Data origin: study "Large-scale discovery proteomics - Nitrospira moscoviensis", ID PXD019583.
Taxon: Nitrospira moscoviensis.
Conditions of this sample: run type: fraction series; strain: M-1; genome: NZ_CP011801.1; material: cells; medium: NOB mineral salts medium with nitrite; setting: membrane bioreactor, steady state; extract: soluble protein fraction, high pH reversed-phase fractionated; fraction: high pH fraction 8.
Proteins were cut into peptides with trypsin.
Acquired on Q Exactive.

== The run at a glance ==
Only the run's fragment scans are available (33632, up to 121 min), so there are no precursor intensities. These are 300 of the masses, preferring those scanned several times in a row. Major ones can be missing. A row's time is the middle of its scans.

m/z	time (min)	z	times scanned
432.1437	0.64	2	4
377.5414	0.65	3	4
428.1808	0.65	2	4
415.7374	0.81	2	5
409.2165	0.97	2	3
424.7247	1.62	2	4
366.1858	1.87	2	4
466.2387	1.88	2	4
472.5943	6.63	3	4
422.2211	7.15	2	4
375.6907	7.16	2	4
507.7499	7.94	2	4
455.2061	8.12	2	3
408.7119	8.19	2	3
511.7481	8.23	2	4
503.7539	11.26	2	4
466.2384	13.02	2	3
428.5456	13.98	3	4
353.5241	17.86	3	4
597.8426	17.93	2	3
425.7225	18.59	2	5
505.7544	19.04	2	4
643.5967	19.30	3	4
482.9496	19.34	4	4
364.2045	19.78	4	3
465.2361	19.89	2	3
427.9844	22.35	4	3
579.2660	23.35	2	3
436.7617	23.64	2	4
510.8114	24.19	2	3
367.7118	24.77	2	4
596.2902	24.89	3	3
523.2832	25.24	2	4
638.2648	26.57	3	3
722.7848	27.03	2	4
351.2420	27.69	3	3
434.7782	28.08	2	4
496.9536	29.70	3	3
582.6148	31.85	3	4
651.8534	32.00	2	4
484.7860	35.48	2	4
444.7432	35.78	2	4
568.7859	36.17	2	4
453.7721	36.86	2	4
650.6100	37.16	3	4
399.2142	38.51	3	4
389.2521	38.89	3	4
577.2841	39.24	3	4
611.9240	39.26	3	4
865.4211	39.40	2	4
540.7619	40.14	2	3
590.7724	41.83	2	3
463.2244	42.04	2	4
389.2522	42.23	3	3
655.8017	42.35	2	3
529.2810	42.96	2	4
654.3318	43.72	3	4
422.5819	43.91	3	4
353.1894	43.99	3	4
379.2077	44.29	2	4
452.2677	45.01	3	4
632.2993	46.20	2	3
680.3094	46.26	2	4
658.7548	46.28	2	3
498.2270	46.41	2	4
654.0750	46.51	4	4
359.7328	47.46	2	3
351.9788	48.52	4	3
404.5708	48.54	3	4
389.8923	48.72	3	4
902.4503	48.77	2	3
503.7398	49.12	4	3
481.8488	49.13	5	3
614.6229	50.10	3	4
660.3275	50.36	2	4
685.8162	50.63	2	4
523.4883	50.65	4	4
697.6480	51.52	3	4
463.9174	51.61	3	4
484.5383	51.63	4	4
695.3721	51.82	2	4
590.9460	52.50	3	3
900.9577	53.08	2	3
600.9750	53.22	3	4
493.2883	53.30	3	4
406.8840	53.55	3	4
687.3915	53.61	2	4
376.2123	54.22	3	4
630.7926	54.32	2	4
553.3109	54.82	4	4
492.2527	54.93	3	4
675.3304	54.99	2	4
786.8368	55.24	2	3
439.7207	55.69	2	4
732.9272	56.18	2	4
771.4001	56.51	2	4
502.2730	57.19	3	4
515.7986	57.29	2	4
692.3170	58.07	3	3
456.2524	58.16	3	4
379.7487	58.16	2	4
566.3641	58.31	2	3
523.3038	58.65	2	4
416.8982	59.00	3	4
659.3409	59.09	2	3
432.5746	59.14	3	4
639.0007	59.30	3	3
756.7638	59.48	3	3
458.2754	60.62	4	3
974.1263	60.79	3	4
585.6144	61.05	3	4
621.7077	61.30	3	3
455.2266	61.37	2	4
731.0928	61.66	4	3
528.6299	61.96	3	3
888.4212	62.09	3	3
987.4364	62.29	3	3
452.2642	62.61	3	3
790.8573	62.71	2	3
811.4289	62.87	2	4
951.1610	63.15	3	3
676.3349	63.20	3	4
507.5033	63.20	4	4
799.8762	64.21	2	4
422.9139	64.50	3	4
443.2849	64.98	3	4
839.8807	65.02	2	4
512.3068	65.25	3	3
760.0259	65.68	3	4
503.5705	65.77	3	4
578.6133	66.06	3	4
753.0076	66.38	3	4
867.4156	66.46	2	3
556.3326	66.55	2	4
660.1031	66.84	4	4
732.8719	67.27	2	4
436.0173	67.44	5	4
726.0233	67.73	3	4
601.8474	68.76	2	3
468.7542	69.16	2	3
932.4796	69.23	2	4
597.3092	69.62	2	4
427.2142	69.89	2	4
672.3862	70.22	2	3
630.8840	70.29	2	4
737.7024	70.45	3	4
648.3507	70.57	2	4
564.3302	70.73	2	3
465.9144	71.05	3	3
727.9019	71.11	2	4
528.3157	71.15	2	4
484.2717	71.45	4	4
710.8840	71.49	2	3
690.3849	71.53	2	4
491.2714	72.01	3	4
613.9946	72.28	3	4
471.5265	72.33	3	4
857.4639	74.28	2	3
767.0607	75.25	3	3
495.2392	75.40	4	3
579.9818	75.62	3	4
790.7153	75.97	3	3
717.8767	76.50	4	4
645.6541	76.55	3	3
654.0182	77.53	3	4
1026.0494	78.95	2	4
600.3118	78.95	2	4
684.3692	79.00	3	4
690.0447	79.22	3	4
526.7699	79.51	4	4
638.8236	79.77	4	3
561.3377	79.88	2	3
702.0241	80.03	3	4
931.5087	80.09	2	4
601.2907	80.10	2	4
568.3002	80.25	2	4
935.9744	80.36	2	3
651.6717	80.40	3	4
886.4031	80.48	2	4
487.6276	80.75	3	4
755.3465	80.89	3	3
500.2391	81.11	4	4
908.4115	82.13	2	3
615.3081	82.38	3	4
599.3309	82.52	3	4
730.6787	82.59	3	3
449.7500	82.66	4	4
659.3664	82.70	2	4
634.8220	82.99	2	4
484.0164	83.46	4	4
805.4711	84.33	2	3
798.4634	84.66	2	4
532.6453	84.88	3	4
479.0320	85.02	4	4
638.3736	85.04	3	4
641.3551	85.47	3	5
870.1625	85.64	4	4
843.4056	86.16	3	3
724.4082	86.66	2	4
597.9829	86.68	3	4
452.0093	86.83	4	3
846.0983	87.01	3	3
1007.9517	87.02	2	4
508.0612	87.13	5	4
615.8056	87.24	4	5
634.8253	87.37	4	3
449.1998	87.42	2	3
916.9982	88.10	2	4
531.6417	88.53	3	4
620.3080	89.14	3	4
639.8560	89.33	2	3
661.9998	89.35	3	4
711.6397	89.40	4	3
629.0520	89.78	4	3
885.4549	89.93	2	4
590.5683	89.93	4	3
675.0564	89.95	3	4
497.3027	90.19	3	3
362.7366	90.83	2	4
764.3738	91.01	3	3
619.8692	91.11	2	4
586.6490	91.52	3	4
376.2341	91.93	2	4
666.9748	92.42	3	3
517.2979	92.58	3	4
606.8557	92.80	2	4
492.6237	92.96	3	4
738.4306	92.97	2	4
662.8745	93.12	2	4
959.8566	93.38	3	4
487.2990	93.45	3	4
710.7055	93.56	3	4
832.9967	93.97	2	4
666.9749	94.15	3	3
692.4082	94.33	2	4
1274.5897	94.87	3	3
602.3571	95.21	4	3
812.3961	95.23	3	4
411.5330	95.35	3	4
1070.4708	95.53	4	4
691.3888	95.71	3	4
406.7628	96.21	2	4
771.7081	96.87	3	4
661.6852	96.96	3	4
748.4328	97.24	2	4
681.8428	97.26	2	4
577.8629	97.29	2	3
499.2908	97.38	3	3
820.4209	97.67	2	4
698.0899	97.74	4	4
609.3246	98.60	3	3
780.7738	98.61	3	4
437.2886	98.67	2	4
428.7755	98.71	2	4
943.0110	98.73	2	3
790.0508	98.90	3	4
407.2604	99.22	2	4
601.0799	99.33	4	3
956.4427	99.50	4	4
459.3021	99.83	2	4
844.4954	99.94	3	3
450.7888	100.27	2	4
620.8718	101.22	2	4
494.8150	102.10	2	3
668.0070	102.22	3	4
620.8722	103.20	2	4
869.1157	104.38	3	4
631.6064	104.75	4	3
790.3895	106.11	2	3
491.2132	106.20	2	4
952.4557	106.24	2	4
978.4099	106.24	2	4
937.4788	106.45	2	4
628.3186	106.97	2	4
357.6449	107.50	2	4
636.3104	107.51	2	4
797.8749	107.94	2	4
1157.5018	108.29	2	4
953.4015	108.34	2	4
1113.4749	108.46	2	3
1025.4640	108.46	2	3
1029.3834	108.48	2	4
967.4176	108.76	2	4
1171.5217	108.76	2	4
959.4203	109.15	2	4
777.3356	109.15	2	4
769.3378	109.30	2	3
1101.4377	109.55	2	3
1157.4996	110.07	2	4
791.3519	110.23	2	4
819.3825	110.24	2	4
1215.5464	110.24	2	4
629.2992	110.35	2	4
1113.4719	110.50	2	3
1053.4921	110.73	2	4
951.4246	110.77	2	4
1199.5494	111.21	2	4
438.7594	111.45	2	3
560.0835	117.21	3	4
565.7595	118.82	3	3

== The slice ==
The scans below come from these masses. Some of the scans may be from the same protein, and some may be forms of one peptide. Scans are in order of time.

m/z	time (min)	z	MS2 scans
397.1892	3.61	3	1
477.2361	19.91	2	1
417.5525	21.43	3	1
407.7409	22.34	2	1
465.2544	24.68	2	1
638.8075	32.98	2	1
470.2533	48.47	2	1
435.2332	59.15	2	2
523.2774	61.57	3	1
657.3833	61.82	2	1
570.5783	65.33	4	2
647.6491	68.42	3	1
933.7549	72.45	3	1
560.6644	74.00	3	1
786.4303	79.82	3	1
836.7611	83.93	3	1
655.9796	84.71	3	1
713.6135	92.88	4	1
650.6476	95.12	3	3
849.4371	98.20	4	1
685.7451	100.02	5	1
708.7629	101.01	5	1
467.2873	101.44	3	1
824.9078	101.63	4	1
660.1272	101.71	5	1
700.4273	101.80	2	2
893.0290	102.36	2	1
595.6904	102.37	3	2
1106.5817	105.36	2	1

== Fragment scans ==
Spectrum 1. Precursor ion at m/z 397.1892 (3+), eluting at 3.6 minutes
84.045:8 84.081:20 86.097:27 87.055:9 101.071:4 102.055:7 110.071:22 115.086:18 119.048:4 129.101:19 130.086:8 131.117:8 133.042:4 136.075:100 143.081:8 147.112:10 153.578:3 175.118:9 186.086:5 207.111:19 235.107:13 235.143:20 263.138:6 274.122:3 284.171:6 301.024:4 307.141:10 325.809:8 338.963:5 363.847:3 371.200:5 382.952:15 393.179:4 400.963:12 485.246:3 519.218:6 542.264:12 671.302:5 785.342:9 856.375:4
Fragment assignments:
- 147.112: y1
- 284.171: y2
- 371.200: y3
- 485.246: y4
- 542.264: y5
- 671.302: y6
- 785.342: y7
- 393.179: y7++
- 856.375: y8
- 263.138: b2
- 129.101: y1-H2O
- 130.086: y1-NH3
- 235.143: a2
- 115.086: AA-CO internal
- 143.081: AA internal
- 186.086: AN internal
- 207.111: YA-CO internal
- 235.107: YA internal
- 84.045: immonium E-H2O
- 84.081: immonium K-NH3
- 87.055: immonium N
- 102.055: immonium E
- 110.071: immonium H
- 136.075: immonium Y
Proposed sequence: VYAANEGNSHK (99%)
From: Fructose-1,6-bisphosphatase class 1 (fbp, A0A0K2GFZ5)

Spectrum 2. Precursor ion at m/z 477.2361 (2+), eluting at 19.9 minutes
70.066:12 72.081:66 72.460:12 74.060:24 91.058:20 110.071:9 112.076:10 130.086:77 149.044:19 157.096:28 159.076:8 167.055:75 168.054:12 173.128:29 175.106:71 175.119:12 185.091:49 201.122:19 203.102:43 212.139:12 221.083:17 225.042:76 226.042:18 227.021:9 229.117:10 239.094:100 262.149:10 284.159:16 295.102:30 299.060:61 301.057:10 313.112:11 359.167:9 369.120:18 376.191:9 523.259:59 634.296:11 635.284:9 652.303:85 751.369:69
Fragment assignments:
- 175.119: y1
- 262.149: y2
- 376.191: y3
- 523.259: y4
- 652.303: y5
- 751.369: y6
- 203.102: b2
- 359.167: y3-NH3
- 634.296: y5-H2O
- 185.091: b2-H2O
- 284.159: b3-H2O
- 74.060: a1
- 175.106: a2
- 173.128: TV-CO internal
- 201.122: TV internal
- 229.117: VE internal
- 72.081: immonium V
Proposed sequence: TTVEFNSR (99%)
From: Tyrosine--tRNA ligase (tyrS, A0A0K2GCB0)

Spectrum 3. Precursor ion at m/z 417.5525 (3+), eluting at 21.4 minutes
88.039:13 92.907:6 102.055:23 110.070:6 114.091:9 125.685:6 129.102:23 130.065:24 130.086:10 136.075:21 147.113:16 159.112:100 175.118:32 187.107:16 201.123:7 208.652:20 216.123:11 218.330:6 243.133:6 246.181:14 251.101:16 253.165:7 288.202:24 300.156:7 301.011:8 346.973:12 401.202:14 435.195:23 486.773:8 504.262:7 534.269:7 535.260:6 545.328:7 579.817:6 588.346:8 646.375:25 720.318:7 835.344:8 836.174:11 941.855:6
Fragment assignments:
- 147.113: y1
- 208.652: y3++
- 588.346: y5
- 486.773: y8++
- 435.195: b3
- 534.269: b4
- 720.318: b6
- 835.344: b7
- 129.102: y1-H2O
- 130.086: y1-NH3
- 88.039: a1
- 251.101: a2
- 102.055: immonium E
- 136.075: immonium Y
Proposed sequence: DYRVEGDLRK (99%)
From: Small ribosomal subunit protein uS13 (rpsM, A0A0K2G9N0)

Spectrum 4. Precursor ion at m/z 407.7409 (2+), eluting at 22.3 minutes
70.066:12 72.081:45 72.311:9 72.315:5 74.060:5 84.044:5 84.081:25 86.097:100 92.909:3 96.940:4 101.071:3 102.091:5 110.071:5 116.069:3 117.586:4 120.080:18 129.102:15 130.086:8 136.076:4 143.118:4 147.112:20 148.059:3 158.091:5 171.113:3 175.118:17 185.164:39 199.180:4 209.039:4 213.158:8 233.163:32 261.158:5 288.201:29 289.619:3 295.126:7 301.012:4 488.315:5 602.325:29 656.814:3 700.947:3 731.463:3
Fragment assignments:
- 175.118: y1
- 288.201: y2
- 602.325: y5
- 213.158: b2
- 158.091: y1-NH3
- 185.164: a2
- 143.118: VA-CO internal
- 171.113: VA internal
- 72.081: immonium V
- 84.044: immonium Q-NH3
- 86.097: immonium L/I
- 101.071: immonium Q
Proposed sequence: LVAQDLR (65%)
From: Fructose-1,6-bisphosphatase class 1 (fbp, A0A0K2GFZ5), if the peptide is right

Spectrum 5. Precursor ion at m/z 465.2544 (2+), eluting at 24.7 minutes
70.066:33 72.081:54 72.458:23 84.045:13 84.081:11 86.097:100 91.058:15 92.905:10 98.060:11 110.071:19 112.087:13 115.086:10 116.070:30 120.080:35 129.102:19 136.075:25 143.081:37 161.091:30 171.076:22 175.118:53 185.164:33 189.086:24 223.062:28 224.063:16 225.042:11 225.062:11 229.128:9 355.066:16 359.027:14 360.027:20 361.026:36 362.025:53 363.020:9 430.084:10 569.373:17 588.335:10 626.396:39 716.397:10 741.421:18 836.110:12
Fragment assignments:
- 175.118: y1
- 569.373: y5
- 626.396: y6
- 741.421: y7
- 189.086: b2
- 229.128: y2-NH3
- 171.076: b2-H2O
- 161.091: a2
- 70.066: immonium P
- 86.097: immonium L/I
- 112.087: immonium R-NH3
Proposed sequence: STDGPLLAR (99%)
From: Putative transcription regulator with HTH domain (NITMOv2_4357, A0A0K2GIE3)

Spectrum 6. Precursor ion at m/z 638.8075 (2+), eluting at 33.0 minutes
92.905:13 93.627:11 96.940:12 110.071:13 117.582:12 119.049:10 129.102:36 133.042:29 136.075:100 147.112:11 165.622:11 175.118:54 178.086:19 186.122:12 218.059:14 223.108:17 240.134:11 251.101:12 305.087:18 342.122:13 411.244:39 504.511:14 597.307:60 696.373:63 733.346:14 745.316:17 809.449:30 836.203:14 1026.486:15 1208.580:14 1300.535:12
Fragment assignments:
- 175.118: y1
- 411.244: y3
- 597.307: y5
- 696.373: y6
- 809.449: y7
- 251.101: b2
- 223.108: a2
- 218.059: GC[+57.0215] internal
- 305.087: SGC[+57.0215] internal
- 110.071: immonium H
- 133.042: immonium C(cam)
- 136.075: immonium Y
Proposed sequence: YSGC[+57.0215]LVADVHR (99%)
From: Fructose-1,6-bisphosphatase class 1 (fbp, A0A0K2GFZ5)

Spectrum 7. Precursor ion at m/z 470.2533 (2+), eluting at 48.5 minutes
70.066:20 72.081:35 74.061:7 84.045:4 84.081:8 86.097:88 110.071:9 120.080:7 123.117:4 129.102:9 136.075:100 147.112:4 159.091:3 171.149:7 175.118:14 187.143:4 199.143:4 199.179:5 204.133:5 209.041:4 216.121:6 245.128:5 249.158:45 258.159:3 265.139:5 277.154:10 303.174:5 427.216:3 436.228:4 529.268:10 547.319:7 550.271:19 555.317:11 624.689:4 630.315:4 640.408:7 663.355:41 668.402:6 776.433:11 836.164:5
Fragment assignments:
- 175.118: y1
- 436.228: y3
- 550.271: y4
- 663.355: y5
- 776.433: y6
- 277.154: b2
- 249.158: a2
- 86.097: immonium L/I
- 120.080: immonium F
- 136.075: immonium Y
Proposed sequence: YLLNNFR (99%)
From: RNA polymerase sigma factor (rpoH, A0A0K2G9U6)

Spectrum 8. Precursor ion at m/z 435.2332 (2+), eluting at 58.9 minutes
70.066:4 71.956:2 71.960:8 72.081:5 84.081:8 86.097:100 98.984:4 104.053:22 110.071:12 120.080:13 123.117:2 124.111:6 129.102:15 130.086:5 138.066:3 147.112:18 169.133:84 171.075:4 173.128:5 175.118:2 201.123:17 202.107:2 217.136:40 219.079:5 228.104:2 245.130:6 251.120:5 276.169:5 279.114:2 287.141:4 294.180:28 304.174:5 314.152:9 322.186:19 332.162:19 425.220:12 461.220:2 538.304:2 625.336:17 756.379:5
Fragment assignments:
- 147.112: y1
- 294.180: y2
- 425.220: y3
- 538.304: y4
- 625.336: y5
- 756.379: y6
- 245.130: b2
- 332.162: b3
- 129.102: y1-H2O
- 130.086: y1-NH3
- 276.169: y2-H2O
- 314.152: b3-H2O
- 217.136: a2
- 173.128: SL-CO internal
- 201.123: SL internal
- 219.079: MS internal
- 251.120: MF-CO internal
- 279.114: MF internal
- 84.081: immonium K-NH3
- 86.097: immonium L/I
- 104.053: immonium M
- 120.080: immonium F
Proposed sequence: LMSLMFK (99%)
From: inorganic diphosphatase (ppa, A0A0K2GBL8)

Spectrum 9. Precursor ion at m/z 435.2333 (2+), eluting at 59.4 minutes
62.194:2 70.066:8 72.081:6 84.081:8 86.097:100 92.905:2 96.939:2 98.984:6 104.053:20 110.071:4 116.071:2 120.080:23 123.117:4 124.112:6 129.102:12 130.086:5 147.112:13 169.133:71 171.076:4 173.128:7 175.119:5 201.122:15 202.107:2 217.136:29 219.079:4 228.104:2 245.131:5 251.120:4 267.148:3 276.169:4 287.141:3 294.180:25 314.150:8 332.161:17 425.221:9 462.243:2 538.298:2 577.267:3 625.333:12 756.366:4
Same precursor as scan 8 and at about the same time. Recurring here: scan 8's b2, b3, y1, y2, y3, y4, y5 and y6.
Fragment assignments:
- 147.112: y1
- 294.180: y2
- 425.221: y3
- 538.298: y4
- 625.333: y5
- 756.366: y6
- 245.131: b2
- 332.161: b3
- 129.102: y1-H2O
- 130.086: y1-NH3
- 276.169: y2-H2O
- 314.150: b3-H2O
- 217.136: a2
- 173.128: SL-CO internal
- 201.122: SL internal
- 219.079: MS internal
- 84.081: immonium K-NH3
- 86.097: immonium L/I
- 104.053: immonium M
- 120.080: immonium F
Proposed sequence: LMSLMFK (99%)
From: inorganic diphosphatase (ppa, A0A0K2GBL8)

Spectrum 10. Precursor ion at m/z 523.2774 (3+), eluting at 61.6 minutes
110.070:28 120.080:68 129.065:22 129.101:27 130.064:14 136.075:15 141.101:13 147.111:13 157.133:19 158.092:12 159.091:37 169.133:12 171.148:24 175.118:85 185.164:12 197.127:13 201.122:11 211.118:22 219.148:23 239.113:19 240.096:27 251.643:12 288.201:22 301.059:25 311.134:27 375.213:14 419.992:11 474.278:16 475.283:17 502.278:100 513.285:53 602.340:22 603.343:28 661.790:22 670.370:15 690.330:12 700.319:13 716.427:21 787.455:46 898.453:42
Fragment assignments:
- 175.118: y1
- 502.278: y4
- 251.643: y4++
- 670.370: y6
- 898.453: b8
- 158.092: y1-NH3
- 171.148: a2
- 110.070: immonium H
- 120.080: immonium F
Proposed sequence: VVGLHFMNPAPVMR (60%)
From: Putative 3-hydroxybutyryl-CoA dehydrogenase (mmgB, A0A0K2G6D3), if the peptide is right

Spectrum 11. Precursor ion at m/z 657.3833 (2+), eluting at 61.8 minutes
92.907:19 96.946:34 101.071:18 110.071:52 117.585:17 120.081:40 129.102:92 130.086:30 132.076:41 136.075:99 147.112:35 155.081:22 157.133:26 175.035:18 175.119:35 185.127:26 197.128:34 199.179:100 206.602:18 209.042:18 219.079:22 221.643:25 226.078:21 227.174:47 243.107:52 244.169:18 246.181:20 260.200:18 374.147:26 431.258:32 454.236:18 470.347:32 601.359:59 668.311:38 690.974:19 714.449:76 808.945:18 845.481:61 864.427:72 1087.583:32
Fragment assignments:
- 147.112: y1
- 246.181: y2
- 431.258: y4
- 601.359: y6
- 714.449: y7
- 845.481: y8
- 1087.583: y10
- 227.174: b2
- 129.102: y1-H2O
- 130.086: y1-NH3
- 199.179: a2
- 374.147: NQM internal
- 101.071: immonium Q
Proposed sequence: ILNQMIGLGQVK (99%)
From: Putative transcription regulator with HTH domain (NITMOv2_4357, A0A0K2GIE3)

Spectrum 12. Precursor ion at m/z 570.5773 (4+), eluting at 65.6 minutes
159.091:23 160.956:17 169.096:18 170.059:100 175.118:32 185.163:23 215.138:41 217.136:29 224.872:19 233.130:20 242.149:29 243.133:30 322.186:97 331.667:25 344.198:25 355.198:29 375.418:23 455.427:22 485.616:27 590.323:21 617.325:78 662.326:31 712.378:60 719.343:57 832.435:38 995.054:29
Fragment assignments:
- 617.325: y6
- 322.186: b3
- 243.133: b4++
- 712.378: b7
- 590.323: b12++
- 344.198: y3-H2O
- 355.198: PASV internal
Proposed sequence: ALHYGLGIPASVLLQKPSASQK as its M+1 isotope (60%)
From: Putative transcription regulator with HTH domain (NITMOv2_4357, A0A0K2GIE3), if the peptide is right

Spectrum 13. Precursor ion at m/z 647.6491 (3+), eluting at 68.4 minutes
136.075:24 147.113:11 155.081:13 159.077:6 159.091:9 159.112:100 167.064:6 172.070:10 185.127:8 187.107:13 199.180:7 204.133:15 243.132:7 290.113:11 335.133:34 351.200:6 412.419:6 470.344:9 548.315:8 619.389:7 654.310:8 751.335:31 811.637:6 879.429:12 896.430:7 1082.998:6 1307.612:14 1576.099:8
Fragment assignments:
- 147.113: y1
- 204.133: y2
- 351.200: y3
- 751.335: y7
- 879.429: y8
- 1307.612: y12
- 654.310: y12++
- 187.107: b2
- 159.112: a2
- 155.081: PG internal
- 172.070: GN internal
- 185.127: IA internal
- 243.132: LE internal
- 335.133: GNY internal
- 136.075: immonium Y
Proposed sequence: SVGNYIALEDKPGDMFGK (90%)
From: Tyrosine--tRNA ligase (tyrS, A0A0K2GCB0)

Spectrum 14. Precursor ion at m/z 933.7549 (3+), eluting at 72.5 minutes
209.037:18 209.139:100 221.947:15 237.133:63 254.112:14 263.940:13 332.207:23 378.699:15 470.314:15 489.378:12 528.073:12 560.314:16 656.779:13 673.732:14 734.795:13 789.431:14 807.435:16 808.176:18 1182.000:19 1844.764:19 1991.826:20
Fragment assignments:
- 560.314: y4
- 1844.764: y15
- 1991.826: y16
- 237.133: b2
- 807.435: b8
- 332.207: b3-H2O
- 789.431: b8-H2O
- 209.139: a2
Proposed sequence: HVLSPSSVFFDDFDEEGNTDRQEK as its M+1 isotope (60%)
From: Putative transcription regulator with HTH domain (NITMOv2_4357, A0A0K2GIE3), if the peptide is right

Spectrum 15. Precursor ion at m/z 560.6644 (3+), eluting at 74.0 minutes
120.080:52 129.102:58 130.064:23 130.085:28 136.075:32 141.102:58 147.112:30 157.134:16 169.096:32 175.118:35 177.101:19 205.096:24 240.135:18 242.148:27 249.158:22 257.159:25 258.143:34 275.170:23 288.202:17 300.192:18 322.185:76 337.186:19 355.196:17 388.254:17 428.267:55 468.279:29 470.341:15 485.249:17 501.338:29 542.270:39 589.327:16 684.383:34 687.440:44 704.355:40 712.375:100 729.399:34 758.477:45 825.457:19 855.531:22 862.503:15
Fragment assignments:
- 147.112: y1
- 275.170: y2
- 388.254: y3
- 501.338: y4
- 687.440: y6
- 758.477: y7
- 855.531: y8
- 428.267: y8++
- 322.185: b3
- 485.249: b4
- 542.270: b5
- 712.375: b7
- 825.457: b8
- 129.102: y1-H2O
- 130.085: y1-NH3
- 257.159: y2-H2O
- 258.143: y2-NH3
- 157.134: a2
- 684.383: a7
- 141.102: PA-CO internal
- 169.096: PA internal
- 242.148: LQ internal
- 300.192: SVL internal
- 355.196: PASV internal
- 468.279: PASVL internal
- 136.075: immonium Y
Proposed sequence: ALHYGLGIPASVLLQK (99%)
From: Putative transcription regulator with HTH domain (NITMOv2_4357, A0A0K2GIE3)

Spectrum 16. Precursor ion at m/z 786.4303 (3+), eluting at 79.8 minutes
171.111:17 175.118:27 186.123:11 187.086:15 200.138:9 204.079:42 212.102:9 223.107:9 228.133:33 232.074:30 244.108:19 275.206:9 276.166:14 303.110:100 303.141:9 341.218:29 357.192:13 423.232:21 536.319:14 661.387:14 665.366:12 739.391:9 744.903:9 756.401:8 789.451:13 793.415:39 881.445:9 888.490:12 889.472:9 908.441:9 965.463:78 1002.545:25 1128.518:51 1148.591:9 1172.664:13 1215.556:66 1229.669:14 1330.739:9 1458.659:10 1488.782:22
Fragment assignments:
- 275.206: y2
- 661.387: y6
- 789.451: y7
- 1002.545: y9
- 1172.664: y11
- 1229.669: y12
- 1330.739: y13
- 1488.782: y15
- 744.903: y15++
- 232.074: b2
- 303.110: b3
- 756.401: b7
- 739.391: b7-NH3
- 204.079: a2
- 228.133: GGI internal
- 341.218: LLN internal
Proposed sequence: C[+57.0215]AALLNLLGTTGGINVQGETVKK (99%)
From: Fructose-1,6-bisphosphatase class 1 (fbp, A0A0K2GFZ5)
Further peaks fit a co-eluting peptide: LGWSYGDQELFTR [z=2] - b2 171.111, y1 175.118, y2 276.166, b3 357.192, y3 423.232, y4 536.319, y6 793.415, y7 908.441, y8 965.463, y9 1128.518, y10 1215.556, y12 1458.659

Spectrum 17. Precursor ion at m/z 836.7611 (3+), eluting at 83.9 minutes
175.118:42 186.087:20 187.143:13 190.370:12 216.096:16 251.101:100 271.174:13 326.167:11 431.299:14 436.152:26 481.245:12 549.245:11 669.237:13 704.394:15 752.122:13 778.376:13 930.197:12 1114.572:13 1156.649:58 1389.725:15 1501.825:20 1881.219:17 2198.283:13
Fragment assignments:
- 431.299: y4
- 704.394: y7
- 1156.649: y11
- 1501.825: y14
- 251.101: a2
- 186.087: GQ internal
- 216.096: SQ internal
Proposed sequence: DYGQESQVVITMPLLEGTDGVKK as its M+1 isotope (60%)
From: Tyrosine--tRNA ligase (tyrS, A0A0K2GCB0), if the peptide is right

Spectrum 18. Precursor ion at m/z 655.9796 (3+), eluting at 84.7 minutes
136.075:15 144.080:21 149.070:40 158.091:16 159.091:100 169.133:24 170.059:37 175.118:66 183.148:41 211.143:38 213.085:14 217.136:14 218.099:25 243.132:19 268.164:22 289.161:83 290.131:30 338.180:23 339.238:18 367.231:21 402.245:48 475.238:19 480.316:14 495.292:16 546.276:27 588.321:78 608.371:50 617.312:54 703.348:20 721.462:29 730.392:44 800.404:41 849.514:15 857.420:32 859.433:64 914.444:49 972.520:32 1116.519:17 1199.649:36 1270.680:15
Fragment assignments:
- 175.118: y1
- 338.180: y2
- 475.238: y3
- 546.276: y4
- 617.312: y5
- 730.392: y6
- 859.433: y7
- 972.520: y8
- 1199.649: y11
- 1270.680: y12
- 158.091: y1-NH3
- 290.131: a2
- 136.075: immonium Y
- 159.091: immonium W
Proposed sequence: WMGSM[+15.9949]SAGGLIELAAHYR (70%) or WM[+15.9949]GSMSAGGLIELAAHYR (30%)
From: Tyrosine--tRNA ligase (tyrS, A0A0K2GCB0)
Further peaks fit a co-eluting peptide: IPLGVAGIQNSGGPDWLGGR [z=3] - b2 211.143, y3 289.161, y4 402.245, b5 480.316, y5 588.321, b7 608.371, y6 703.348, y7 800.404, b9 849.514, y8 857.420, y9 914.444

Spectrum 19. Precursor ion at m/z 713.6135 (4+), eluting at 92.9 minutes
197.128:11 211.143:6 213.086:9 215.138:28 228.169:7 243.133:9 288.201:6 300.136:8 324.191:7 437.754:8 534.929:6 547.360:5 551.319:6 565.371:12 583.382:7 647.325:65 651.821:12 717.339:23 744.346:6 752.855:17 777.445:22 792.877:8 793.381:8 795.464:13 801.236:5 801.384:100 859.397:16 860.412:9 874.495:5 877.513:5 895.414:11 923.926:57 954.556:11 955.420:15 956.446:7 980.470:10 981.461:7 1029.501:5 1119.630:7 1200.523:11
Fragment assignments: nothing assigned
Proposed sequence: not identified

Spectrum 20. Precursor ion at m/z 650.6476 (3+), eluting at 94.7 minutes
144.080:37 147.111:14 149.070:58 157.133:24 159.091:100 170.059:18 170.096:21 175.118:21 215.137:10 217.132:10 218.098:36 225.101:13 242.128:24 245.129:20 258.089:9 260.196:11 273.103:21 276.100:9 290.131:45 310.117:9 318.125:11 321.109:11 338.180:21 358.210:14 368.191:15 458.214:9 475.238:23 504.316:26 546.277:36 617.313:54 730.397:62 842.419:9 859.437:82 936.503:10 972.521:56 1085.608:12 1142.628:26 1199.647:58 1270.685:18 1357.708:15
Fragment assignments:
- 175.118: y1
- 338.180: y2
- 475.238: y3
- 546.277: y4
- 617.313: y5
- 730.397: y6
- 859.437: y7
- 972.521: y8
- 1085.608: y9
- 1142.628: y10
- 1199.647: y11
- 1270.685: y12
- 1357.708: y13
- 318.125: b2
- 458.214: y3-NH3
- 842.419: y7-NH3
- 290.131: a2
- 258.089: MGS-H2O internal
- 276.100: MGS internal
- 159.091: immonium W
Proposed sequence: WMGSMSAGGLIELAAHYR (99%)
From: Tyrosine--tRNA ligase (tyrS, A0A0K2GCB0)

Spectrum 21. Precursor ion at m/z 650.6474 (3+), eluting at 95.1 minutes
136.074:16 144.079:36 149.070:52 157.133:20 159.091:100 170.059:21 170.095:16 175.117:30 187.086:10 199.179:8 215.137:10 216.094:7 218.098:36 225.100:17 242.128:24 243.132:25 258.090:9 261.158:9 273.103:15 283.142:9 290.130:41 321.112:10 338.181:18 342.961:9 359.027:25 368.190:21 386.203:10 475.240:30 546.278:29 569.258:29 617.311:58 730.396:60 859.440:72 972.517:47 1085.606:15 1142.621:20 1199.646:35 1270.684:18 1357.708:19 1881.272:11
Same precursor as scan 20 and at about the same time. Shared peaks include scan 20's y6, y7, y8, y9, y10, y11, y12 and y13.
Fragment assignments:
- 175.117: y1
- 338.181: y2
- 475.240: y3
- 546.278: y4
- 617.311: y5
- 730.396: y6
- 859.440: y7
- 972.517: y8
- 1085.606: y9
- 1142.621: y10
- 1199.646: y11
- 1270.684: y12
- 1357.708: y13
- 290.130: a2
- 215.137: IE-CO internal
- 243.132: IE internal
- 136.074: immonium Y
- 159.091: immonium W
Proposed sequence: WMGSMSAGGLIELAAHYR (99%)
From: Tyrosine--tRNA ligase (tyrS, A0A0K2GCB0)

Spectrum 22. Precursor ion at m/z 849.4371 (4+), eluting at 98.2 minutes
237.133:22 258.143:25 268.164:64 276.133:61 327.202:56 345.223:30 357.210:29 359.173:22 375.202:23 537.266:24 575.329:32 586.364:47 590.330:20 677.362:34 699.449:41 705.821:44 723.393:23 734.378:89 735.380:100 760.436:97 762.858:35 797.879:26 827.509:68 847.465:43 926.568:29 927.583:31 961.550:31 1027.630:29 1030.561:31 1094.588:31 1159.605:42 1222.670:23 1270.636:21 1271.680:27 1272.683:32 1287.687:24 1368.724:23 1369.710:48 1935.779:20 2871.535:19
Fragment assignments:
- 590.330: y5
- 760.436: y7
- 1030.561: y10
- 1159.605: y11
- 1287.687: y12
- 357.210: b4
- 1271.680: b12
- 1270.636: y12-NH3
- 268.164: b3-H2O
- 258.143: SVA internal
- 1272.683: b12 M+1
Proposed sequence: VSVAIASEYLHTGADHLDLIQEGNVGLMQAIK as its M+2 isotope (50%) or VSVAIASEYLHTGADHLDLIQ[+0.9840]EGNVGLMQAIK as its M+1 isotope (5%)
From: RNA polymerase sigma factor (rpoH, A0A0K2G9U6), if the peptide is right

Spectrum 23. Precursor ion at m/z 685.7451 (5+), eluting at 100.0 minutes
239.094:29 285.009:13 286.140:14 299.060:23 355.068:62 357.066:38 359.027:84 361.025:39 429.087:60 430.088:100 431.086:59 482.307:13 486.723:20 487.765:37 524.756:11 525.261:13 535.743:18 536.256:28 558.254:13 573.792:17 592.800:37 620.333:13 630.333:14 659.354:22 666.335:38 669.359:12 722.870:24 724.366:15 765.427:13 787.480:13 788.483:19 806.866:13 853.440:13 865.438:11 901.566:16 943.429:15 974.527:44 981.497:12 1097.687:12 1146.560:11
Fragment assignments:
- 620.333: y5
- 974.527: y9
- 487.765: y9++
- 1146.560: y11
- 573.792: y11++
- 630.333: y12++
- 724.366: y14++
- 486.723: b8++
- 536.256: b9++
- 592.800: b10++
- 666.335: b11++
- 722.870: b12++
- 865.438: b15++
- 286.140: DLG internal
Proposed sequence: HFQDLGHHVIFLIGDFTGMIGDPTGVSETRK (90%)
From: Tyrosine--tRNA ligase (tyrS, A0A0K2GCB0)

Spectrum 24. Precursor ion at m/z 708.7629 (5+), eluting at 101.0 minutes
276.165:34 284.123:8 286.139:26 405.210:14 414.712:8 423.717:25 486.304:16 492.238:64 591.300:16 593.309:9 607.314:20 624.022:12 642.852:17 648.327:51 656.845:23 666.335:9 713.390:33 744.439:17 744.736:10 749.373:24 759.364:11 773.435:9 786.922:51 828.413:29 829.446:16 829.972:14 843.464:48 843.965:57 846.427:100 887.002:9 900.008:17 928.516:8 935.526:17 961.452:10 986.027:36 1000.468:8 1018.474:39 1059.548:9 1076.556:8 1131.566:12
Fragment assignments:
- 276.165: y2
- 405.210: y3
- 492.238: y4
- 648.327: y6
- 749.373: y7
- 846.427: y8
- 423.717: y8++
- 961.452: y9
- 1018.474: y10
- 1131.566: y11
- 1076.556: b9
- 607.314: b10++
- 656.845: b11++
- 713.390: b12++
- 786.922: b13++
- 843.464: b14++
- 900.008: b15++
- 928.516: b16++
- 986.027: b17++
- 828.413: y8-H2O
- 414.712: y8-H2O++
- 1000.468: y10-H2O
- 286.139: DLG internal
- 843.965: b14++ M+1
Proposed sequence: LKHFQDLGHHVIFLIGDFTGMIGDPTGVSETR as its M+2 isotope (99%)
From: Tyrosine--tRNA ligase (tyrS, A0A0K2GCB0)

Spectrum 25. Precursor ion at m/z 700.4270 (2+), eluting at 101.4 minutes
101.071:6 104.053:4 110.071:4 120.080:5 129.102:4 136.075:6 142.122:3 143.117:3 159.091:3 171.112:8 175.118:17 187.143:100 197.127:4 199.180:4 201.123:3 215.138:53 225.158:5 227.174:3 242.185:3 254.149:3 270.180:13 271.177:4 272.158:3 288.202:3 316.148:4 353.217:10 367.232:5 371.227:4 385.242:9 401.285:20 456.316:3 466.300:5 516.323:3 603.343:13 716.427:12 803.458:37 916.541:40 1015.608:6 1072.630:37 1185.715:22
Fragment assignments:
- 175.118: y1
- 288.202: y2
- 401.285: y3
- 603.343: y5
- 716.427: y6
- 803.458: y7
- 916.541: y8
- 1015.608: y9
- 1072.630: y10
- 1185.715: y11
- 215.138: b2
- 385.242: b4
- 271.177: y2-NH3
- 197.127: b2-H2O
- 367.232: b4-H2O
- 466.300: b5-H2O
- 187.143: a2
- 143.117: IG-CO internal
- 171.112: IG internal
- 199.180: II-CO internal
- 201.123: LS internal
- 227.174: II internal
- 270.180: IGV internal
- 316.148: ISD internal
Proposed sequence: TIIGVLSISDLLR (99%)
From: CBS domain-containing protein (NITMOv2_1283, A0A0K2G9R5)

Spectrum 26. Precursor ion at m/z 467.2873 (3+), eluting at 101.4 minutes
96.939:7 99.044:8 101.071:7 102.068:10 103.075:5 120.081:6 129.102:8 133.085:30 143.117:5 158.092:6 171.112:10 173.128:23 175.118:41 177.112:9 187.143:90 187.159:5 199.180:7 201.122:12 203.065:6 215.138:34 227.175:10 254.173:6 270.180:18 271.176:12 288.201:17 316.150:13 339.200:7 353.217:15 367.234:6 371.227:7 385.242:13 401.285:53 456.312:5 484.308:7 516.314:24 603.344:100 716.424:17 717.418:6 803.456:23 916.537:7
The same neutral mass as scan 25, in a different charge state and at about the same time. The peaks in common include that scan's b4, y1, y2, y3, y5, y6, y7 and y8.
Fragment assignments:
- 175.118: y1
- 288.201: y2
- 401.285: y3
- 516.314: y4
- 603.344: y5
- 716.424: y6
- 803.456: y7
- 916.537: y8
- 215.138: b2
- 385.242: b4
- 484.308: b5
- 158.092: y1-NH3
- 271.176: y2-NH3
- 367.234: b4-H2O
- 187.143: a2
- 456.312: a5
- 143.117: IG-CO internal
- 171.112: IG internal
- 173.128: LS-CO internal
- 199.180: II-CO internal
- 201.122: LS internal
- 203.065: SD internal
- 227.175: II internal
- 270.180: IGV internal
- 316.150: ISD internal
Proposed sequence: TIIGVLSISDLLR (99%)
From: CBS domain-containing protein (NITMOv2_1283, A0A0K2G9R5)

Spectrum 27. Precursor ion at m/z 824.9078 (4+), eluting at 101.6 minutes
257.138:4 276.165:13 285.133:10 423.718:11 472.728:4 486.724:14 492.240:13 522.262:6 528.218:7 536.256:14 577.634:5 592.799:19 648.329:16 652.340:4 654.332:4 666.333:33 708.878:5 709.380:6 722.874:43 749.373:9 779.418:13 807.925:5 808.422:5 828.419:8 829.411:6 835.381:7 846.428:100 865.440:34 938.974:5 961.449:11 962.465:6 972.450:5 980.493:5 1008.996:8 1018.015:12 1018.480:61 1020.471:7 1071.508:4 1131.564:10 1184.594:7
Against scan 23, the neutral mass is about 128.09 Da lighter. The peaks in common include scan 23's b8++, b9++, b10++, b11++, b12++ and b15++. Shifted by that mass, divided by the ion's charge: scan 23's y5 to 492.240 (y4 here), y9 to 846.428 (y8 here), y9++ to 423.718 (y8++ here), y11 to 1018.480 (y10 here).
Fragment assignments:
- 276.165: y2
- 492.240: y4
- 648.329: y6
- 749.373: y7
- 846.428: y8
- 423.718: y8++
- 961.449: y9
- 1018.480: y10
- 1131.564: y11
- 285.133: b2
- 528.218: b4
- 835.381: b7
- 486.724: b8++
- 1071.508: b9
- 536.256: b9++
- 1184.594: b10
- 592.799: b10++
- 666.333: b11++
- 722.874: b12++
- 779.418: b13++
- 807.925: b14++
- 865.440: b15++
- 938.974: b16++
- 1018.015: b18++
- 828.419: y8-H2O
- 980.493: b17-H2O++
- 1008.996: b18-H2O++
- 257.138: a2
- 808.422: b14++ M+1
Proposed sequence: HFQDLGHHVIFLIGDFTGMIGDPTGVSETR (99%)
From: Tyrosine--tRNA ligase (tyrS, A0A0K2GCB0)

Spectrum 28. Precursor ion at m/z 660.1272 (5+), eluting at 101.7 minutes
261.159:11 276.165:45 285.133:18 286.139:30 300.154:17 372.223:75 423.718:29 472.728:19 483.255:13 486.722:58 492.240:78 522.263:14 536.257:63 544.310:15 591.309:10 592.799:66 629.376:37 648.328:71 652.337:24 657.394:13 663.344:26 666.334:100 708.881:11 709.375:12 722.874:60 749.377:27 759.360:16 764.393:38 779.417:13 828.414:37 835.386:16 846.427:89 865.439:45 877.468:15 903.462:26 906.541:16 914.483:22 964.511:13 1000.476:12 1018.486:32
Same neutral mass as scan 27, at another charge and at about the same time. Shared peaks include that scan's b13++, b15++, y2, y4, y6, y7, y8 and y8++.
Fragment assignments:
- 276.165: y2
- 492.240: y4
- 591.309: y5
- 648.328: y6
- 749.377: y7
- 846.427: y8
- 423.718: y8++
- 285.133: b2
- 835.386: b7
- 486.722: b8++
- 536.257: b9++
- 592.799: b10++
- 666.334: b11++
- 722.874: b12++
- 779.417: b13++
- 865.439: b15++
- 828.414: y8-H2O
- 261.159: IF internal
- 286.139: DLG internal
Proposed sequence: HFQDLGHHVIFLIGDFTGMIGDPTGVSETR (99%)
From: Tyrosine--tRNA ligase (tyrS, A0A0K2GCB0)

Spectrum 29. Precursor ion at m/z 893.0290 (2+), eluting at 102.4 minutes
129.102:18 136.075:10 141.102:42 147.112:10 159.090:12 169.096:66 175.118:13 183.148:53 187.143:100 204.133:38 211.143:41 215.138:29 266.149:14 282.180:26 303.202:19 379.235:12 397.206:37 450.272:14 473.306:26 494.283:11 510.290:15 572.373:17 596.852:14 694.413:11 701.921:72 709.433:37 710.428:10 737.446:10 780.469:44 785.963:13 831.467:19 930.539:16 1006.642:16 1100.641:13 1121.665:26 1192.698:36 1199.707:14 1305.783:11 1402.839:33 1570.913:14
Fragment assignments:
- 147.112: y1
- 204.133: y2
- 303.202: y3
- 473.306: y5
- 572.373: y6
- 709.433: y7
- 780.469: y8
- 1006.642: y10
- 1121.665: y11
- 1192.698: y12
- 596.852: y12++
- 1305.783: y13
- 1402.839: y14
- 701.921: y14++
- 737.446: y15++
- 1570.913: y16
- 785.963: y16++
- 215.138: b2
- 129.102: y1-H2O
- 187.143: a2
- 141.102: PA-CO internal
- 169.096: PA internal
- 183.148: IP-CO internal
- 211.143: IP internal
- 266.149: PAP internal
- 282.180: IPA internal
- 379.235: IPAP internal
- 397.206: PLAD internal
- 450.272: PAPLA internal
- 510.290: PLADL internal
Proposed sequence: TIPAPLADLLAHVGLVGK (99%)
From: Fructose-1,6-bisphosphatase class 1 (fbp, A0A0K2GFZ5)

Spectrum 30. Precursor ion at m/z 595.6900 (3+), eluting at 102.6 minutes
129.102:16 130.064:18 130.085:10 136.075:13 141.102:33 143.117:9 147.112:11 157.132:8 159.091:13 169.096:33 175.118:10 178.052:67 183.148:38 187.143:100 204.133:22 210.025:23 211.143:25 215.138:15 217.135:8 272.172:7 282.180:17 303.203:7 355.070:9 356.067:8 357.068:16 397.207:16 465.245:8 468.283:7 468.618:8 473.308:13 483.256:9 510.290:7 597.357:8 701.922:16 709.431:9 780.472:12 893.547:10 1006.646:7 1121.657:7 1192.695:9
Same neutral mass as scan 29, in a different charge state and at about the same time. Shared peaks include scan 29's y3, y5, y7, y8, y10, y11, y12 and y14++.
Fragment assignments:
- 147.112: y1
- 204.133: y2
- 303.203: y3
- 473.308: y5
- 709.431: y7
- 780.472: y8
- 893.547: y9
- 1006.646: y10
- 1121.657: y11
- 1192.695: y12
- 701.922: y14++
- 215.138: b2
- 129.102: y1-H2O
- 130.085: y1-NH3
- 187.143: a2
- 282.180: IPA internal
- 397.207: PLAD internal
- 510.290: PLADL internal
Proposed sequence: TIPAPLADLLAHVGLVGK (99%)
From: Fructose-1,6-bisphosphatase class 1 (fbp, A0A0K2GFZ5)

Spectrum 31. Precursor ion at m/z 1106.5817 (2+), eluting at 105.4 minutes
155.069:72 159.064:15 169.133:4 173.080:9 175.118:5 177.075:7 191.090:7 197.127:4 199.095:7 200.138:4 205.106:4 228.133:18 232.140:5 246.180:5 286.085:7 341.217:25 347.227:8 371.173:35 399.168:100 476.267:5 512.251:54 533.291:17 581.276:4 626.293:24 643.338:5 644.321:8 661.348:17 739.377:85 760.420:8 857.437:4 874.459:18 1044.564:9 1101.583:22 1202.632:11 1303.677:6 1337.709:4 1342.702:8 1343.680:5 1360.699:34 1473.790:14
Fragment assignments:
- 246.180: y2
- 347.227: y3
- 476.267: y4
- 533.291: y5
- 661.348: y6
- 760.420: y7
- 874.459: y8
- 1044.564: y10
- 1101.583: y11
- 1202.632: y12
- 1303.677: y13
- 1360.699: y14
- 1473.790: y15
- 286.085: b3
- 399.168: b4
- 512.251: b5
- 626.293: b6
- 739.377: b7
- 643.338: y6-H2O
- 644.321: y6-NH3
- 857.437: y8-NH3
- 1343.680: y14-NH3
- 371.173: a4
- 200.138: LN-CO internal
- 228.133: LN internal
- 341.217: LLN internal
Proposed sequence: C[+39.9949]AALLNLLGTTGGINVQGETVK (70%)
From: Fructose-1,6-bisphosphatase class 1 (fbp, A0A0K2GFZ5), if the peptide is right

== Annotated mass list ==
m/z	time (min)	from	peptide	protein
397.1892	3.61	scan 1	VYAANEGNSHK	fbp
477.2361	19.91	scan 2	TTVEFNSR	tyrS
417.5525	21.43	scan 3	DYRVEGDLRK	rpsM
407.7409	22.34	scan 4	LVAQDLR (uncertain)	fbp, if the peptide is right
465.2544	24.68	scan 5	STDGPLLAR	Putative transcription regulator with HTH domain (A0A0K2GIE3)
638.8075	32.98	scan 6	YSGC[+57.0215]LVADVHR	fbp
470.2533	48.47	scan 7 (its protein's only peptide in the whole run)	YLLNNFR	rpoH (rests on one peptide)
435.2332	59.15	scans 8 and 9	LMSLMFK	ppa
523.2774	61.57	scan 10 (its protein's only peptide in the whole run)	VVGLHFMNPAPVMR (uncertain)	mmgB, if the peptide is right (rests on one peptide)
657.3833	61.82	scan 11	ILNQMIGLGQVK	Putative transcription regulator with HTH domain (A0A0K2GIE3)
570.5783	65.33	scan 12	ALHYGLGIPASVLLQKPSASQK as its M+1 isotope (uncertain)	Putative transcription regulator with HTH domain (A0A0K2GIE3), if the peptide is right
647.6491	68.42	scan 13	SVGNYIALEDKPGDMFGK	tyrS
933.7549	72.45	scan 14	HVLSPSSVFFDDFDEEGNTDRQEK as its M+1 isotope (uncertain)	Putative transcription regulator with HTH domain (A0A0K2GIE3), if the peptide is right
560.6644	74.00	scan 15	ALHYGLGIPASVLLQK	Putative transcription regulator with HTH domain (A0A0K2GIE3)
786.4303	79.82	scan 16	C[+57.0215]AALLNLLGTTGGINVQGETVKK	fbp
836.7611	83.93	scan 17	DYGQESQVVITMPLLEGTDGVKK as its M+1 isotope (uncertain)	tyrS, if the peptide is right
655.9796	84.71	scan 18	WMGSM[+15.9949]SAGGLIELAAHYR (site uncertain)	tyrS
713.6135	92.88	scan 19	not assigned	-
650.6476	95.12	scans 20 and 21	WMGSMSAGGLIELAAHYR	tyrS
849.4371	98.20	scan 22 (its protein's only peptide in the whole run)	VSVAIASEYLHTGADHLDLIQEGNVGLMQAIK as its M+2 isotope (uncertain)	rpoH, if the peptide is right (rests on one peptide)
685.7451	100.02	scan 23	HFQDLGHHVIFLIGDFTGMIGDPTGVSETRK	tyrS
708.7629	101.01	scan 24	LKHFQDLGHHVIFLIGDFTGMIGDPTGVSETR as its M+2 isotope	tyrS
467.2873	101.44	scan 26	TIIGVLSISDLLR	CBS domain-containing protein (A0A0K2G9R5)
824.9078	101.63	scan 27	HFQDLGHHVIFLIGDFTGMIGDPTGVSETR	tyrS
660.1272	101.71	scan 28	HFQDLGHHVIFLIGDFTGMIGDPTGVSETR	tyrS
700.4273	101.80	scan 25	TIIGVLSISDLLR	CBS domain-containing protein (A0A0K2G9R5)
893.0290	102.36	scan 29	TIPAPLADLLAHVGLVGK	fbp
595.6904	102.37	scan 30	TIPAPLADLLAHVGLVGK	fbp
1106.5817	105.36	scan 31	C[+39.9949]AALLNLLGTTGGINVQGETVK (uncertain)	fbp, if the peptide is right

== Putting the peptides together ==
- Scans 1, 6, 16, 29 and 30: 4 peptides of Fructose-1,6-bisphosphatase class 1 (fbp, A0A0K2GFZ5). These scans cover residues 13-30, 38-60, 197-207 and 234-244 of its 325 residues. Scans 4 and 31 may belong here too.
- Scans 2, 13, 18, 20, 21, 23, 24, 27 and 28: 6 peptides of Tyrosine--tRNA ligase (tyrS, A0A0K2GCB0). These scans cover residues 62-94, 121-146 and 234-251 of its 403 residues. Scan 17 may belong here too.
- Scans 5, 11 and 15: 3 peptides of Putative transcription regulator with HTH domain (NITMOv2_4357, A0A0K2GIE3). These scans cover residues 116-131, 244-252 and 393-404 of its 413 residues. Scans 12 and 14 may belong here too.